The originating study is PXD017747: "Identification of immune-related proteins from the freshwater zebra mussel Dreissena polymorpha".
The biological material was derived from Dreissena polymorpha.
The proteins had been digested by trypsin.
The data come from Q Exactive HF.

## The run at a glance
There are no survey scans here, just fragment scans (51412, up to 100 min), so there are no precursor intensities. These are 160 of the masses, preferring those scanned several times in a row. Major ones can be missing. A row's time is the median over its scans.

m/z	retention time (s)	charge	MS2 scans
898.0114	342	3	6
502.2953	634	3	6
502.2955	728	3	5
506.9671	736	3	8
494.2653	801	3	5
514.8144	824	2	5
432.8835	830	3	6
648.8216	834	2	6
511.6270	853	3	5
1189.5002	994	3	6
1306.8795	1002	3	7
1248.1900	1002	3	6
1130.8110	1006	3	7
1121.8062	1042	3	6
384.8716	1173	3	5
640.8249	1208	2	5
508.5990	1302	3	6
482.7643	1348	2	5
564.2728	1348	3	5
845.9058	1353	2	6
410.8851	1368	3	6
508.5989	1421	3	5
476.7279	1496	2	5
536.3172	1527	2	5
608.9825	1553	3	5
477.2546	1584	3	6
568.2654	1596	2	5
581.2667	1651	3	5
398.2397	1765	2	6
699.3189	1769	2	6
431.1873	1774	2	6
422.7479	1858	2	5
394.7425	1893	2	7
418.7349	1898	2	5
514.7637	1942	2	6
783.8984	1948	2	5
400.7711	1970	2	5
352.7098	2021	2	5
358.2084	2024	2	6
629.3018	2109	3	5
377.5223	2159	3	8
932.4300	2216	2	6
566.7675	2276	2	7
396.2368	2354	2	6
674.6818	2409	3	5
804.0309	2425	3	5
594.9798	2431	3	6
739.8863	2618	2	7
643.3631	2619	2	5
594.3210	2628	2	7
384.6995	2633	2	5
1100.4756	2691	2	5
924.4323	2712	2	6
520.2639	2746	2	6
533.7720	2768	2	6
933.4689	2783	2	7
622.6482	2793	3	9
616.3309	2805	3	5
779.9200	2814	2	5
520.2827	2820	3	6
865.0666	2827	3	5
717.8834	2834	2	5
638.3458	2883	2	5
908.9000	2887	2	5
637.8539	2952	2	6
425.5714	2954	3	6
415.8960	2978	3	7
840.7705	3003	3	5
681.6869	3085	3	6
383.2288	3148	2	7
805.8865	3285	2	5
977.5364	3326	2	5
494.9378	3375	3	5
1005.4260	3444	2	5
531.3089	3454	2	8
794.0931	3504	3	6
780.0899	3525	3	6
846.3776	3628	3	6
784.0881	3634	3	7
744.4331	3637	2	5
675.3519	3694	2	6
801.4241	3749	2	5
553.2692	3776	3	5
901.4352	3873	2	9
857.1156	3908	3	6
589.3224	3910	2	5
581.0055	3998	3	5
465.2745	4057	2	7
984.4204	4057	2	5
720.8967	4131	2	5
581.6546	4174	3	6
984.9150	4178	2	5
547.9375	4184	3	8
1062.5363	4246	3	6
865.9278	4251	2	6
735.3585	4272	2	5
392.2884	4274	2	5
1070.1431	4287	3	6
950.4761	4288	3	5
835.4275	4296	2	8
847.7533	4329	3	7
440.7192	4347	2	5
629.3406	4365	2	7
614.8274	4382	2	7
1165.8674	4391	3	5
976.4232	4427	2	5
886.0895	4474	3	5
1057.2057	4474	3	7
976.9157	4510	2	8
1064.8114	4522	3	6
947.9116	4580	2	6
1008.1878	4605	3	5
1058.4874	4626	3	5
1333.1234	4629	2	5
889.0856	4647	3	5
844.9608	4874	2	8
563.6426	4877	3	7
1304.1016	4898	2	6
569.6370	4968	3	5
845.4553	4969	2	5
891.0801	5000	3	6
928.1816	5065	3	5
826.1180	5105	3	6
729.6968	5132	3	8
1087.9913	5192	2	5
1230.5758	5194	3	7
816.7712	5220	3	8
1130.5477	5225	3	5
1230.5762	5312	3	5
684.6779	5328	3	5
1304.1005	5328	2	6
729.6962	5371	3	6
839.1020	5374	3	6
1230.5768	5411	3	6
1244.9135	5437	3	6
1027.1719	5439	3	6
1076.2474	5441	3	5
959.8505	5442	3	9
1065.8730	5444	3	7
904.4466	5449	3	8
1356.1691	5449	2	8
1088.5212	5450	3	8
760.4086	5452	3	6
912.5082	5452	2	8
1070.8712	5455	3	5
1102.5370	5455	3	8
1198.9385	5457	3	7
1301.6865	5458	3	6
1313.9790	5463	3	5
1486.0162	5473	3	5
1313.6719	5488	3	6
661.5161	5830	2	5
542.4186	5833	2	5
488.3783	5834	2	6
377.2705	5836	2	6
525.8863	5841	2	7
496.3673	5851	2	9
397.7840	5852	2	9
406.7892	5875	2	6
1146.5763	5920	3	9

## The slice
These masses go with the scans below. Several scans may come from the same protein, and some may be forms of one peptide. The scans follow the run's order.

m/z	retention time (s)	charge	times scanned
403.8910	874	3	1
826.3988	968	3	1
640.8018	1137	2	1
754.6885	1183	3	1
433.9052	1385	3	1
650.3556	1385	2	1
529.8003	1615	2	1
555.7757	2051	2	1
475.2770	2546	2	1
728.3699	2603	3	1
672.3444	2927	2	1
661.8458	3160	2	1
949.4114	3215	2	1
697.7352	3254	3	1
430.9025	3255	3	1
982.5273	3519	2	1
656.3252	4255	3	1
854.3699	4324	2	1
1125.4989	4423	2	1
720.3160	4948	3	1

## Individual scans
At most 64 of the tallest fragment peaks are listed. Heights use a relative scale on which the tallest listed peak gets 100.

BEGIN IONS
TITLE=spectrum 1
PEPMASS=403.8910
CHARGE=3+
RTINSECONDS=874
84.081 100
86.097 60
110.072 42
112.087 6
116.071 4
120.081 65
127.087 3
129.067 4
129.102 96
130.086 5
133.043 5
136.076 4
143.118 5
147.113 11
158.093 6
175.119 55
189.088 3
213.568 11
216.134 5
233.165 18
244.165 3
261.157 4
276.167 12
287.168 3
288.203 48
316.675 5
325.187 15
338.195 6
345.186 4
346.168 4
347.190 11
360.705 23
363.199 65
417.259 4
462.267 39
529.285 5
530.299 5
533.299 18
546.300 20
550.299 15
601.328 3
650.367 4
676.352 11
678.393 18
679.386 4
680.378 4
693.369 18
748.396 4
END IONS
Assigned peaks: 84.081 is immonium K-NH3, 112.087 is immonium R-NH3, 120.081 is immonium F, 158.093 is y1-NH3, 175.119 is y1, 216.134 is b2, 276.167 is y2, 345.186 is y3-H2O, 346.168 is y3-NH3, 363.199 is y3, 462.267 is y4, 530.299 is b5, 533.299 is y5, 680.378 is y6, 748.396 is b7
Peptide call: SKKGEFAVSTR (98%)

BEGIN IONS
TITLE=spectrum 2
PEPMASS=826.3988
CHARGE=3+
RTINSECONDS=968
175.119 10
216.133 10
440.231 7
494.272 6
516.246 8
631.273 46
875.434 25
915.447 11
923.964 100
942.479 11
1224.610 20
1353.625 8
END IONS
Assigned peaks: 175.119 is y1, 216.133 is b2, 440.231 is y4, 494.272 is internal-PPGGGK, 516.246 is b6, 631.273 is b7, 875.434 is y19^2, 915.447 is y20-NH3^2, 923.964 is y20^2, 942.479 is y10, 1224.610 is y13, 1353.625 is y14
Peptide call: SKGGADDPPGGGKEGPQGSVTASGAHR (90%)

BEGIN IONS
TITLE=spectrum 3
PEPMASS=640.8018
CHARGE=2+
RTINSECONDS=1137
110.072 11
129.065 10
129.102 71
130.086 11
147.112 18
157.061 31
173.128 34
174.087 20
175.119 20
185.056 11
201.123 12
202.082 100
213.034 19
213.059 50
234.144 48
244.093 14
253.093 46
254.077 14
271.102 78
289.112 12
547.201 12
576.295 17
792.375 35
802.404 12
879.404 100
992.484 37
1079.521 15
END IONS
Assigned peaks: 129.102 is y1-H2O, 130.086 is y1-NH3, 147.112 is y1, 173.128 is internal-SI-CO, 174.087 is a2, 185.056 is b2-NH3, 201.123 is internal-SI, 202.082 is b2, 234.144 is y2, 244.093 is internal-EN, 271.102 is b3-H2O, 289.112 is b3, 576.295 is y5, 792.375 is y7, 879.404 is y8, 992.484 is y9, 1079.521 is y10
Peptide call: NSSISSENEVSK (99%)

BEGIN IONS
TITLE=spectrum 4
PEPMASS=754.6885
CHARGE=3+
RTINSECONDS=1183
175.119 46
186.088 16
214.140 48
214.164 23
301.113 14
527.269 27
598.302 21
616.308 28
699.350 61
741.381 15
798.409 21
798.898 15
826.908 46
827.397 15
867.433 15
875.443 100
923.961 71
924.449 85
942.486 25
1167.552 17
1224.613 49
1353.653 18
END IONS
Against scan 2, this peptide measures about 215.13 Da lighter. The peaks in common include that scan's y1, y10, y13, y14, y19^2 and y20^2. Shifted by that mass: that scan's b6 to 301.113 (b4 here).
Assigned peaks: 175.119 is y1, 186.088 is b3, 301.113 is b4, 527.269 is y5, 598.302 is y6, 699.350 is y7, 741.381 is y15^2, 798.409 is y8, 826.908 is y18^2, 867.433 is y9-H2O, 875.443 is y19^2, 923.961 is y20^2, 924.449 is y10-H2O, 942.486 is y10, 1224.613 is y13, 1353.653 is y14
Peptide call: GGADDPPGGGKEGPQGSVTASGAHR (99%)

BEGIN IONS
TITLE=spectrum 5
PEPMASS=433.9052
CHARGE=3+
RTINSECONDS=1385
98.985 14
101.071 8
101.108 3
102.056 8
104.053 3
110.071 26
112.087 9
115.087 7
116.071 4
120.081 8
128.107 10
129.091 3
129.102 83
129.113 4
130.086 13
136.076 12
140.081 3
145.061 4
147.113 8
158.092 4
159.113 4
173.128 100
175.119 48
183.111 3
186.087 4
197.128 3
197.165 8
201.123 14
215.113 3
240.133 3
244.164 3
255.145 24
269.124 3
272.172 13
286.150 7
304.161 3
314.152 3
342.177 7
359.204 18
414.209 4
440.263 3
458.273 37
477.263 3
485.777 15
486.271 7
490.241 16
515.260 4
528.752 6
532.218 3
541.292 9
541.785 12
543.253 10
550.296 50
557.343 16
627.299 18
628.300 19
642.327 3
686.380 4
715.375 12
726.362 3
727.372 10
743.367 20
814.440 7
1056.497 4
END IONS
Assigned peaks: 101.071 is immonium Q, 102.056 is immonium E, 112.087 is immonium R-NH3, 129.113 is immonium R, 158.092 is y1-NH3, 173.128 is a2, 175.119 is y1, 183.111 is b2-H2O, 201.123 is b2, 255.145 is y2-NH3, 272.172 is y2, 286.150 is internal-ER, 342.177 is y3-NH3, 359.204 is y3, 414.209 is internal-ERQ, 440.263 is y4-H2O, 458.273 is y4, 477.263 is y8-NH3^2, 485.777 is y8^2, 486.271 is b4, 541.292 is y9-H2O^2, 541.785 is y9-NH3^2, 543.253 is internal-ERQE, 550.296 is y9^2, 557.343 is y5, 686.380 is y6, 715.375 is a6, 743.367 is b6, 814.440 is y7
Peptide call: SIERQEVVSPR (99%)

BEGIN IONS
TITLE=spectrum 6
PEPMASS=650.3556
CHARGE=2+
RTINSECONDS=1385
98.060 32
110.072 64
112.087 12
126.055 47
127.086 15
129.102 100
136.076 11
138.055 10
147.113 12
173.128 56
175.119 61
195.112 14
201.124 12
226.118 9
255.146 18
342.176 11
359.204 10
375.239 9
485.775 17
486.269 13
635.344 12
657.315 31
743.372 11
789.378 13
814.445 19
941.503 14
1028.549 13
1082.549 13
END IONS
Same neutral mass as scan 5, in a different charge state and at about the same time. Shared peaks include scan 5's b2, b4, b6, y1, y3, y7 and y8^2.
Assigned peaks: 112.087 is immonium R-NH3, 173.128 is a2, 175.119 is y1, 201.124 is b2, 255.146 is y2-NH3, 342.176 is y3-NH3, 359.204 is y3, 485.775 is y8^2, 486.269 is b4, 743.372 is b6, 814.445 is y7, 941.503 is b8, 1028.549 is b9, 1082.549 is y9-NH3
Peptide call: SIERQEVVSPR (99%)

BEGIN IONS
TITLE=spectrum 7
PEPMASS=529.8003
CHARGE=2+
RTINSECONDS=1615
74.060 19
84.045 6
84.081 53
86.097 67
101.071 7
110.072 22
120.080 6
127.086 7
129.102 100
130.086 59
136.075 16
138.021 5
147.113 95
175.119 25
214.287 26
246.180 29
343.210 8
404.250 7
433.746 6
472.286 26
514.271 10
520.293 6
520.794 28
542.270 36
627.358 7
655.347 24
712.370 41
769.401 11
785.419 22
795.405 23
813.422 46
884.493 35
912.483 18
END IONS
Assigned peaks: 74.060 is immonium T, 84.081 is immonium K-NH3, 86.097 is immonium L/I, 129.102 is y1-H2O, 130.086 is y1-NH3, 147.113 is y1, 246.180 is y2, 404.250 is y4, 472.286 is y9^2, 514.271 is a5, 520.794 is parent-H2O^2, 542.270 is b5, 627.358 is a6, 655.347 is b6, 712.370 is b7, 785.419 is a8, 795.405 is b8-H2O, 813.422 is b8, 884.493 is a9, 912.483 is b9
Peptide call: DRGNVLGTVK (90%)

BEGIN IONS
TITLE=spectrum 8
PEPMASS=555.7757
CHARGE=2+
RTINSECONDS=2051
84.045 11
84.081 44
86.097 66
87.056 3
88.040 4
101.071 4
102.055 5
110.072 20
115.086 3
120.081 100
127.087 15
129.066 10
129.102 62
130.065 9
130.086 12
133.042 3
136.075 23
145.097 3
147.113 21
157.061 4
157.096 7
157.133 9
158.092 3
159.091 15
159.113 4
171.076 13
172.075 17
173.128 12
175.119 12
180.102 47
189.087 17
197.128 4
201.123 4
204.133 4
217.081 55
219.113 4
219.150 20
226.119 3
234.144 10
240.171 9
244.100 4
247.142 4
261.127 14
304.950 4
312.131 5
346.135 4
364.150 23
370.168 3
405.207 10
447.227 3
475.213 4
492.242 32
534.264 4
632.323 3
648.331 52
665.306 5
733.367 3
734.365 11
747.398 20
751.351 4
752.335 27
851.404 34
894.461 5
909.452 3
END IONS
Assigned peaks: 84.081 is immonium K-NH3, 87.056 is immonium N, 88.040 is immonium D, 120.081 is immonium F, 129.102 is y1-H2O, 130.086 is y1-NH3, 147.113 is y1, 189.087 is a2, 217.081 is b2, 234.144 is y2, 346.135 is b3-H2O, 364.150 is b3, 405.207 is y4, 475.213 is y5-NH3, 492.242 is y5, 648.331 is y7, 747.398 is y8, 894.461 is y9
Peptide call: TDFVGVSGNSK (99%)

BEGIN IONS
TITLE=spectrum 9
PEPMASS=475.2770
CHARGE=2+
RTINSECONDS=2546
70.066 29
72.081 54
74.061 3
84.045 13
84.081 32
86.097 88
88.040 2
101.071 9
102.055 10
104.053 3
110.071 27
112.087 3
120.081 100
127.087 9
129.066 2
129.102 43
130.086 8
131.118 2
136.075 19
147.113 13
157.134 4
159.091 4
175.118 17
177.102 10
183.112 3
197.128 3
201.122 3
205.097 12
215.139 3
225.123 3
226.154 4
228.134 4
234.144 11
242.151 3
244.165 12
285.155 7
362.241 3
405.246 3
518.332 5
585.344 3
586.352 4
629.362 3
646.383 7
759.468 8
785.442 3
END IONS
Assigned peaks: 72.081 is immonium V, 84.045 is immonium Q-NH3, 84.081 is immonium K-NH3, 86.097 is immonium L/I, 101.071 is immonium Q, 120.081 is immonium F, 129.102 is y1-H2O, 130.086 is y1-NH3, 147.113 is y1, 177.102 is a2, 205.097 is b2, 228.134 is internal-VQ, 234.144 is y2, 242.151 is internal-QL, 285.155 is internal-GVQ, 405.246 is y3, 518.332 is y4, 629.362 is y5-NH3, 646.383 is y5
Peptide call: FGVQLK(+43.01)SK (70%); other (30%)

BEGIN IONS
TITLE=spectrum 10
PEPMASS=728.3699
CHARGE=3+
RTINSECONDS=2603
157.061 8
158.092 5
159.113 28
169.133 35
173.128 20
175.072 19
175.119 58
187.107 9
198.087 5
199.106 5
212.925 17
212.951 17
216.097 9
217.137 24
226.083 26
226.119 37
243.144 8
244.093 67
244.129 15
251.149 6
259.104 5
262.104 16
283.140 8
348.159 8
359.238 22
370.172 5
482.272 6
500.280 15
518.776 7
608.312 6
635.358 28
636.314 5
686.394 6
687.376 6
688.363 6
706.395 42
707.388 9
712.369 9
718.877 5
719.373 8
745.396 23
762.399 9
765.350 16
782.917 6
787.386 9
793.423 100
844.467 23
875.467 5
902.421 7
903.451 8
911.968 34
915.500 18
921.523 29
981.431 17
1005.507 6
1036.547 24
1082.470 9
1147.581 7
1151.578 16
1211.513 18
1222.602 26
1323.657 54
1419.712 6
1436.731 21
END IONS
Assigned peaks: 157.061 is b2-H2O, 158.092 is y1-NH3, 159.113 is internal-SV-CO, 175.072 is b2, 175.119 is y1, 187.107 is internal-SV, 243.144 is internal-NK, 244.093 is b3-H2O, 244.129 is internal-DK, 259.104 is internal-SGN, 262.104 is b3, 348.159 is internal-AFE, 359.238 is y3, 518.776 is y9^2, 635.358 is y5, 706.395 is y6, 718.877 is y13^2, 719.373 is y13^2 iso1, 782.917 is y14^2, 793.423 is y7, 903.451 is y17-NH3^2, 911.968 is y17^2, 921.523 is y8, 1036.547 is y9, 1147.581 is b12, 1151.578 is y10, 1222.602 is y11, 1323.657 is y12, 1419.712 is y13-NH3, 1436.731 is y13
Peptide call: SSSVSGNKLTADDKSAFEALR (99%)

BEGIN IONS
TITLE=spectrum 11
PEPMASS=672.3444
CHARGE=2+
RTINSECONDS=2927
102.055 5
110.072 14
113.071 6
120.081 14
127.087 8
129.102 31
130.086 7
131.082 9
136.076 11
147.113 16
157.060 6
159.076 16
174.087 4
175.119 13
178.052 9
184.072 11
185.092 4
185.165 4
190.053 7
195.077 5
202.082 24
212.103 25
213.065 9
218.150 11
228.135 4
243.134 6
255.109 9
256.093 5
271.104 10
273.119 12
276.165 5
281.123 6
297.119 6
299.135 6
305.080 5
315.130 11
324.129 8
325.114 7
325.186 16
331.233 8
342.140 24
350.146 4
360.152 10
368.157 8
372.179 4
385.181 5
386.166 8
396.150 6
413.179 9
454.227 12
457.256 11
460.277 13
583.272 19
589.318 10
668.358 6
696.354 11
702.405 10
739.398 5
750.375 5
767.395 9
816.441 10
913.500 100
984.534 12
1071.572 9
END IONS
Assigned peaks: 102.055 is immonium E, 129.102 is y1-H2O, 130.086 is y1-NH3, 131.082 is a2, 147.113 is y1, 159.076 is b2, 174.087 is internal-SN-CO, 184.072 is internal-SN-H2O, 202.082 is internal-SN, 212.103 is internal-PN, 218.150 is y2, 228.135 is internal-NL, 243.134 is internal-LE, 255.109 is b3-H2O, 256.093 is b3-NH3, 273.119 is b3, 325.186 is internal-PNL, 331.233 is y3, 342.140 is b4-H2O, 360.152 is b4, 372.179 is internal-LEE, 413.179 is b5-H2O, 454.227 is internal-PNLE, 457.256 is y8^2, 460.277 is y4, 583.272 is internal-PNLEE, 589.318 is y5, 696.354 is internal-PNLEEL, 702.405 is y6, 816.441 is y7, 913.500 is y8, 984.534 is y9, 1071.572 is y10
Peptide call: ASNSAPNLEELAK (99%)

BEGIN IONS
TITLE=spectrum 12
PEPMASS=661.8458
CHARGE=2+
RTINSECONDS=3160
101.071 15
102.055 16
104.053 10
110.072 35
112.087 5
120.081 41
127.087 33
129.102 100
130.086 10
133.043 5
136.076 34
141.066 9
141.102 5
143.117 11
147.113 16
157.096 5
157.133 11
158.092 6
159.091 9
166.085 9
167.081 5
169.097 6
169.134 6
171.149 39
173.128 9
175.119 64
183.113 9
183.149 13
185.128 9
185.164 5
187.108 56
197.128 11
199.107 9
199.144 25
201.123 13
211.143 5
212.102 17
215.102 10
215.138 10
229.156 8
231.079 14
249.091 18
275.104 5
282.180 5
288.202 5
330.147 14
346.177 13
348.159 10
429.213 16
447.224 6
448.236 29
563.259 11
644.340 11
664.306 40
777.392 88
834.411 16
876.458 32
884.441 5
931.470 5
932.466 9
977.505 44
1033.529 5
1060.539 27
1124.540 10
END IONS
Assigned peaks: 104.053 is immonium M, 112.087 is immonium R-NH3, 133.043 is immonium C(cam), 158.092 is y1-NH3, 171.149 is a2, 175.119 is y1, 199.144 is b2, 282.180 is b3-CH4SO, 288.202 is y2, 330.147 is internal-VM(+15.99)T-H2O, 346.177 is b3, 348.159 is internal-VM(+15.99)T, 429.213 is b4-H2O, 447.224 is b4, 448.236 is y3, 563.259 is y4, 664.306 is y5, 777.392 is y6, 876.458 is y7, 977.505 is y8, 1060.539 is y9-CH4SO, 1124.540 is y9
Peptide call: VVM(+15.99)TVLTDC(+57.02)IR (99%)

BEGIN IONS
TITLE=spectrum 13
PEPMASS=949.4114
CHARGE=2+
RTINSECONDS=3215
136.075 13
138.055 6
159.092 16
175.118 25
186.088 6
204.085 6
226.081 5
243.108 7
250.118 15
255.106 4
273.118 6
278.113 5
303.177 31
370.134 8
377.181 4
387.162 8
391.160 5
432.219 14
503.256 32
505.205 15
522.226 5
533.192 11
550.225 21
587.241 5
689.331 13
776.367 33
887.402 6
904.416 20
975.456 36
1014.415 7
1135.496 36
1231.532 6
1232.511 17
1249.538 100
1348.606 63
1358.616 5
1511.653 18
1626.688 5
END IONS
Assigned peaks: 136.075 is immonium Y, 159.092 is immonium W, 175.118 is y1, 186.088 is internal-GQ, 243.108 is internal-QN, 250.118 is internal-NY-CO, 255.106 is b3-H2O, 273.118 is b3, 278.113 is internal-NY, 303.177 is y2, 370.134 is b4-NH3, 377.181 is internal-NYV, 387.162 is b4, 432.219 is y3, 503.256 is y4, 522.226 is a5, 533.192 is b5-NH3, 550.225 is b5, 689.331 is y5, 776.367 is y6, 887.402 is y7-NH3, 904.416 is y7, 975.456 is y8, 1135.496 is y9, 1231.532 is y10-H2O, 1232.511 is y10-NH3, 1249.538 is y10, 1348.606 is y11, 1511.653 is y12
Peptide call: SGQNYVNC(+57.02)AQSWAEQR (90%)

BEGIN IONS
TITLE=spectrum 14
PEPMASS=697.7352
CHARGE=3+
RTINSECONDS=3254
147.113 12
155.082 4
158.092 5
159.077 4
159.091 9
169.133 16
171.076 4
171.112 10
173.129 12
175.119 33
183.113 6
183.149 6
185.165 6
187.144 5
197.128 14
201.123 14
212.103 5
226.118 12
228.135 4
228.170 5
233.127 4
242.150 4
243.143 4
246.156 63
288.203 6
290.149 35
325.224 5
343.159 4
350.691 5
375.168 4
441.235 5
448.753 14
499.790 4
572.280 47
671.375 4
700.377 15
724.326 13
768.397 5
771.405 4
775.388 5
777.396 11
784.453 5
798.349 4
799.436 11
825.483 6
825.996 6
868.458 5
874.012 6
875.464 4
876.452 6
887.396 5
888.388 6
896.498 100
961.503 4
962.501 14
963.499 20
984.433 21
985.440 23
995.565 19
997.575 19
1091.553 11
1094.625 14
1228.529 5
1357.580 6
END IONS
Assigned peaks: 155.082 is internal-PG, 158.092 is y1-NH3, 169.133 is internal-VP-CO, 173.129 is a2, 175.119 is y1, 183.113 is b2-H2O, 197.128 is internal-VP, 201.123 is b2, 212.103 is internal-PGG, 228.135 is internal-LN, 228.170 is internal-VK, 243.143 is internal-NK, 246.156 is y2, 325.224 is internal-PVK, 343.159 is internal-DLN, 350.691 is y7^2, 441.235 is b8-NH3^2, 448.753 is y9^2, 572.280 is y6, 671.375 is b6, 700.377 is y7, 784.453 is b7, 799.436 is y8, 896.498 is y9, 995.565 is y10, 997.575 is b9, 1094.625 is y11
Peptide call: ISNKLDLNVVVPVKPGGDAR (99%)

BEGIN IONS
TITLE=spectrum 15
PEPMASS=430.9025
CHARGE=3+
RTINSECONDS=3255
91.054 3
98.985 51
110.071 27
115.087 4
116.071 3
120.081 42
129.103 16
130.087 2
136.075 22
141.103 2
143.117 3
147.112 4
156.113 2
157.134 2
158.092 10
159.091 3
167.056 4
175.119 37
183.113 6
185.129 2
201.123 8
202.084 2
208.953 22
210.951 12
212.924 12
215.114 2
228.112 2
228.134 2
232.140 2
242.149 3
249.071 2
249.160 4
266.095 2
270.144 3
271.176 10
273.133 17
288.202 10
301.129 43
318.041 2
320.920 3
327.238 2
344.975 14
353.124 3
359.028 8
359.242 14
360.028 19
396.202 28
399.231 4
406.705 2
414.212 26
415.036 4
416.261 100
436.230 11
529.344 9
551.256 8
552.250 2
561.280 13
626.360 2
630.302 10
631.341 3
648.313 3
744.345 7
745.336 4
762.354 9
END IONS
Assigned peaks: 110.071 is immonium H, 120.081 is immonium F, 136.075 is immonium Y, 157.134 is internal-AI-CO, 158.092 is y1-NH3, 175.119 is y1, 185.129 is internal-AI, 202.084 is internal-SN, 228.134 is internal-NI, 242.149 is internal-IGA, 271.176 is y2-NH3, 273.133 is a2, 288.202 is y2, 301.129 is b2, 359.242 is y3, 396.202 is b3-H2O, 399.231 is y4-NH3, 414.212 is b3, 416.261 is y4, 529.344 is y5, 561.280 is b4, 626.360 is y6-NH3, 630.302 is b5-H2O, 648.313 is b5, 744.345 is b6-H2O, 762.354 is b6
Peptide call: HYIFSNIGAIR (99%)

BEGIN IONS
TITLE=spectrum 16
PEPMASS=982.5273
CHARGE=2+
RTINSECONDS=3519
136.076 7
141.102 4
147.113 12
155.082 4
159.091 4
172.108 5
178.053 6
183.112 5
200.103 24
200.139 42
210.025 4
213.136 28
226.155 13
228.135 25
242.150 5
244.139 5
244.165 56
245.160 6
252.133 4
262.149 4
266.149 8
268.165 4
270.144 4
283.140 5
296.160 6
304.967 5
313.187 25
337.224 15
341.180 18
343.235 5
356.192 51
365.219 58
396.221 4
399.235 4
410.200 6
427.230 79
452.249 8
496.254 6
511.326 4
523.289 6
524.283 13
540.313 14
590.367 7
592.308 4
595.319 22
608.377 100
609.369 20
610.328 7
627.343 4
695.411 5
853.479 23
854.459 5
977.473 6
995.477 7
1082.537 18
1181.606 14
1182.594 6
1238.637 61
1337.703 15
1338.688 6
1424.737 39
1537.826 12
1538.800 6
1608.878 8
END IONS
Assigned peaks: 147.113 is y1, 172.108 is internal-QA-CO, 200.103 is internal-QA, 200.139 is a2, 226.155 is y2-H2O, 228.135 is b2, 242.150 is internal-IQ, 244.165 is y2, 266.149 is internal-PPA, 268.165 is internal-PAV, 313.187 is internal-IQA, 343.235 is y3, 356.192 is b3, 365.219 is internal-PPAV, 399.235 is a4, 410.200 is b4-NH3, 427.230 is b4, 511.326 is y5, 523.289 is b5-NH3, 540.313 is b5, 608.377 is y6, 610.328 is b6-NH3, 627.343 is b6, 695.411 is y7, 853.479 is y9, 1082.537 is y11, 1181.606 is y12, 1238.637 is y13, 1337.703 is y14, 1424.737 is y15, 1537.826 is y16, 1608.878 is y17
Peptide call: NIQAISVGVNDGTSPPAVPK (99%)

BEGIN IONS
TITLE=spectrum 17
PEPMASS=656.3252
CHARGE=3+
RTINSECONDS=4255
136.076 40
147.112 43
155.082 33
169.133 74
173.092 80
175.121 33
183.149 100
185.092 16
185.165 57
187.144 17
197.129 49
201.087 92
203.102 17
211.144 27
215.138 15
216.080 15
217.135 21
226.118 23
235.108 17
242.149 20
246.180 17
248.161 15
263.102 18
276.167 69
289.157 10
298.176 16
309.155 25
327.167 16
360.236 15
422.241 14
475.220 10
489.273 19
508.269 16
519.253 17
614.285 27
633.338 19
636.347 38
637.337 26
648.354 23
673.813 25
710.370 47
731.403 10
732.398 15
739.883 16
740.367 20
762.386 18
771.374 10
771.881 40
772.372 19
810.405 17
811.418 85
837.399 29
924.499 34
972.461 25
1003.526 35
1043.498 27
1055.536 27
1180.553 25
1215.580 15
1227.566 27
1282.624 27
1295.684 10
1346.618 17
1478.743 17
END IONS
Assigned peaks: 147.112 is y1, 173.092 is a2, 197.129 is y3^2, 201.087 is b2, 226.118 is internal-PGA, 246.180 is y2, 327.167 is internal-PGAT, 508.269 is y4, 810.405 is y15^2, 972.461 is y8, 1043.498 is y9, 1180.553 is y10
Peptide call: AEFPGATLHASTFEDFVK (99%)

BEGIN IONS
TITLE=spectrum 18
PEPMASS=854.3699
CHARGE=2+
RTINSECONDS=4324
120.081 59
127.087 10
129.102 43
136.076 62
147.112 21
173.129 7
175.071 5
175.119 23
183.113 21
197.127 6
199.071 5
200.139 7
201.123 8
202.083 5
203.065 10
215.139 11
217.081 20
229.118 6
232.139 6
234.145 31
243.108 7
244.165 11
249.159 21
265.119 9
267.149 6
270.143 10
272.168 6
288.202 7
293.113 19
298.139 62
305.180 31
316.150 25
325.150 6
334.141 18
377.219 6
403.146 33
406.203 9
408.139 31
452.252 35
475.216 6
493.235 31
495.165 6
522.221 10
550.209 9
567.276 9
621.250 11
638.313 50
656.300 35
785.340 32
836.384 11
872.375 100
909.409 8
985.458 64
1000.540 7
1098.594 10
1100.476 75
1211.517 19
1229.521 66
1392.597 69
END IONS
Assigned peaks: 136.076 is immonium Y, 173.129 is internal-SI-CO, 175.071 is a2, 175.119 is y1, 183.113 is internal-SI-H2O, 199.071 is internal-SE-H2O, 201.123 is internal-SI, 203.065 is b2, 217.081 is internal-SE, 229.118 is internal-DL, 232.139 is y2, 265.119 is internal-YE-CO, 293.113 is internal-YE, 298.139 is b3-H2O, 316.150 is b3, 406.203 is y4, 408.139 is internal-YED, 493.235 is y5, 656.300 is y6, 785.340 is y7, 872.375 is y8, 985.458 is y9, 1100.476 is y10, 1211.517 is y11-H2O, 1229.521 is y11, 1392.597 is y12
Peptide call: DSIYEDLSEYSSSGR (99%)

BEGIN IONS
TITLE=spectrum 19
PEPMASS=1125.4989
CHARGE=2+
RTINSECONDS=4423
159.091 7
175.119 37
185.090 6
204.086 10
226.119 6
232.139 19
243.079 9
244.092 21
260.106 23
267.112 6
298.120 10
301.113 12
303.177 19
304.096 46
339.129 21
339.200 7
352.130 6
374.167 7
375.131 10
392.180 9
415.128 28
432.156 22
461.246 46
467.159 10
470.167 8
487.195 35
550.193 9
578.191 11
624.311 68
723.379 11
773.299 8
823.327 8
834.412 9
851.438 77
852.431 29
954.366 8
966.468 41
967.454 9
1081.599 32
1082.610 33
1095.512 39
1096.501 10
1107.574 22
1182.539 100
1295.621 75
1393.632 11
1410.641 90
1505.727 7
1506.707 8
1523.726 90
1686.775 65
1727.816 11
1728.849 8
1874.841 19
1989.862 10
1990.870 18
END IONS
Assigned peaks: 175.119 is y1, 232.139 is y2, 243.079 is b2-NH3, 244.092 is internal-QD, 260.106 is b2, 301.113 is internal-QDG, 303.177 is y3, 304.096 is internal-DGM, 352.130 is internal-GMY, 375.131 is b3, 392.180 is internal-YLD, 415.128 is b4-NH3, 432.156 is b4, 461.246 is y5, 467.159 is internal-DGMY, 624.311 is y6, 723.379 is y7, 834.412 is y8-NH3, 851.438 is y8, 954.366 is b8, 966.468 is y9, 1095.512 is y10, 1182.539 is y11, 1295.621 is y12, 1393.632 is y13-NH3, 1410.641 is y13, 1505.727 is y14-H2O, 1506.707 is y14-NH3, 1523.726 is y14, 1686.775 is y15, 1874.841 is y17, 1989.862 is y18, 1990.870 is y18 iso1
Peptide call: MQDGMYLDLSEDQVYGTAGR selected as M+1 (99%)

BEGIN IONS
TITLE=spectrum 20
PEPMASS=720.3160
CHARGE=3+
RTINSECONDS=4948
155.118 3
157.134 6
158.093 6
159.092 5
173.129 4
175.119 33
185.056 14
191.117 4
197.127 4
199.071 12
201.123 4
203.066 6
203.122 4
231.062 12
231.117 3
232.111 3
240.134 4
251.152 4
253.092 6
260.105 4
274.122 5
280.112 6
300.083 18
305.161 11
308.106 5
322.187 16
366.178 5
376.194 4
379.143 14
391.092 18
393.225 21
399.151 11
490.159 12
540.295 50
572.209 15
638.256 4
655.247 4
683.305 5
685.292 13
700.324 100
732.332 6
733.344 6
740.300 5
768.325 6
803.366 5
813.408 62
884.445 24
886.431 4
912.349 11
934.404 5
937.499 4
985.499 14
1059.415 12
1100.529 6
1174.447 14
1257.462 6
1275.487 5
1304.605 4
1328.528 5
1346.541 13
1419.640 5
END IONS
Assigned peaks: 158.093 is y1-NH3, 175.119 is y1, 203.066 is a2, 231.062 is b2, 232.111 is internal-C(+57.02)V-CO, 251.152 is internal-IH, 253.092 is internal-HD, 260.105 is internal-C(+57.02)V, 274.122 is internal-LC(+57.02), 280.112 is internal-C(+57.02)F-CO, 305.161 is y2-NH3, 308.106 is internal-C(+57.02)F, 322.187 is y2, 366.178 is internal-IHD, 376.194 is y3-NH3, 379.143 is internal-C(+57.02)FA, 391.092 is b3, 393.225 is y3, 490.159 is b4, 540.295 is y4, 638.256 is b11^2, 683.305 is y5-NH3, 700.324 is y5, 740.300 is b6, 813.408 is y6, 884.445 is y7, 912.349 is b8, 985.499 is y8, 1059.415 is b9, 1100.529 is y9, 1174.447 is b10, 1257.462 is b11-H2O, 1275.487 is b11, 1304.605 is y11, 1328.528 is b12-H2O, 1346.541 is b12, 1419.640 is y12
Peptide call: DDC(+57.02)VIHDGFDTALC(+57.02)FAFR (99%)

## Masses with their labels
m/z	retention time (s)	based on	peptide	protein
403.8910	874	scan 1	SKKGEFAVSTR	DH domain-containing protein (A0A9D4JS03)
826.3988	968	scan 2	SKGGADDPPGGGKEGPQGSVTASGAHR	DH domain-containing protein (A0A9D4JS03)
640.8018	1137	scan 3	NSSISSENEVSK	DH domain-containing protein (A0A9D4JS03)
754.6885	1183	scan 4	GGADDPPGGGKEGPQGSVTASGAHR	DH domain-containing protein (A0A9D4JS03)
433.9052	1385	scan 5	SIERQEVVSPR	DH domain-containing protein (A0A9D4JS03)
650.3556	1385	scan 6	SIERQEVVSPR	DH domain-containing protein (A0A9D4JS03)
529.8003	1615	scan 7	DRGNVLGTVK	DH domain-containing protein (A0A9D4JS03)
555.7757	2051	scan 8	TDFVGVSGNSK	DH domain-containing protein (A0A9D4JS03)
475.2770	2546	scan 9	FGVQLK(+43.01)SK (uncertain)	DH domain-containing protein (A0A9D4JS03), if the peptide is right
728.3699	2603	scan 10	SSSVSGNKLTADDKSAFEALR	DH domain-containing protein (A0A9D4JS03)
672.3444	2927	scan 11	ASNSAPNLEELAK	DH domain-containing protein (A0A9D4JS03)
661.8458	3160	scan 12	VVM(+15.99)TVLTDC(+57.02)IR	Uncharacterized protein (A0A9D4NA31)
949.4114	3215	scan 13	SGQNYVNC(+57.02)AQSWAEQR	Uncharacterized protein (A0A9D4NA31)
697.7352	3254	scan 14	ISNKLDLNVVVPVKPGGDAR	DH domain-containing protein (A0A9D4JS03)
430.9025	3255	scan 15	HYIFSNIGAIR	DH domain-containing protein (A0A9D4JS03)
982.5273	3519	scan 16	NIQAISVGVNDGTSPPAVPK	Uncharacterized protein (A0A9D4NA31)
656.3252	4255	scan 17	AEFPGATLHASTFEDFVK	Uncharacterized protein (A0A9D4NA31)
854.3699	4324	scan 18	DSIYEDLSEYSSSGR	DH domain-containing protein (A0A9D4JS03)
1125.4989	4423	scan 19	MQDGMYLDLSEDQVYGTAGR selected as M+1	DH domain-containing protein (A0A9D4JS03)
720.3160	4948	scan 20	DDC(+57.02)VIHDGFDTALC(+57.02)FAFR	Uncharacterized protein (A0A9D4NA31)

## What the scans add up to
- Scans 1, 2, 3, 4, 5, 6, 7, 8, 10, 11, 14, 15, 18 and 19: 13 peptides of DH domain-containing protein (DPMN_124233, A0A9D4JS03). These scans cover residues 11-37, 69-80, 84-94, 123-143, 523-533, 592-612, 845-857, 967-986, 1132-1151, 1200-1214 and 1325-1335 of its 1390 residues. Scan 9 may belong here too.
- Scans 12, 13, 16, 17 and 20: 5 peptides of Uncharacterized protein (DPMN_014660, A0A9D4NA31). These scans cover residues 205-224, 262-279, 301-318, 354-364 and 412-427 of its 776 residues.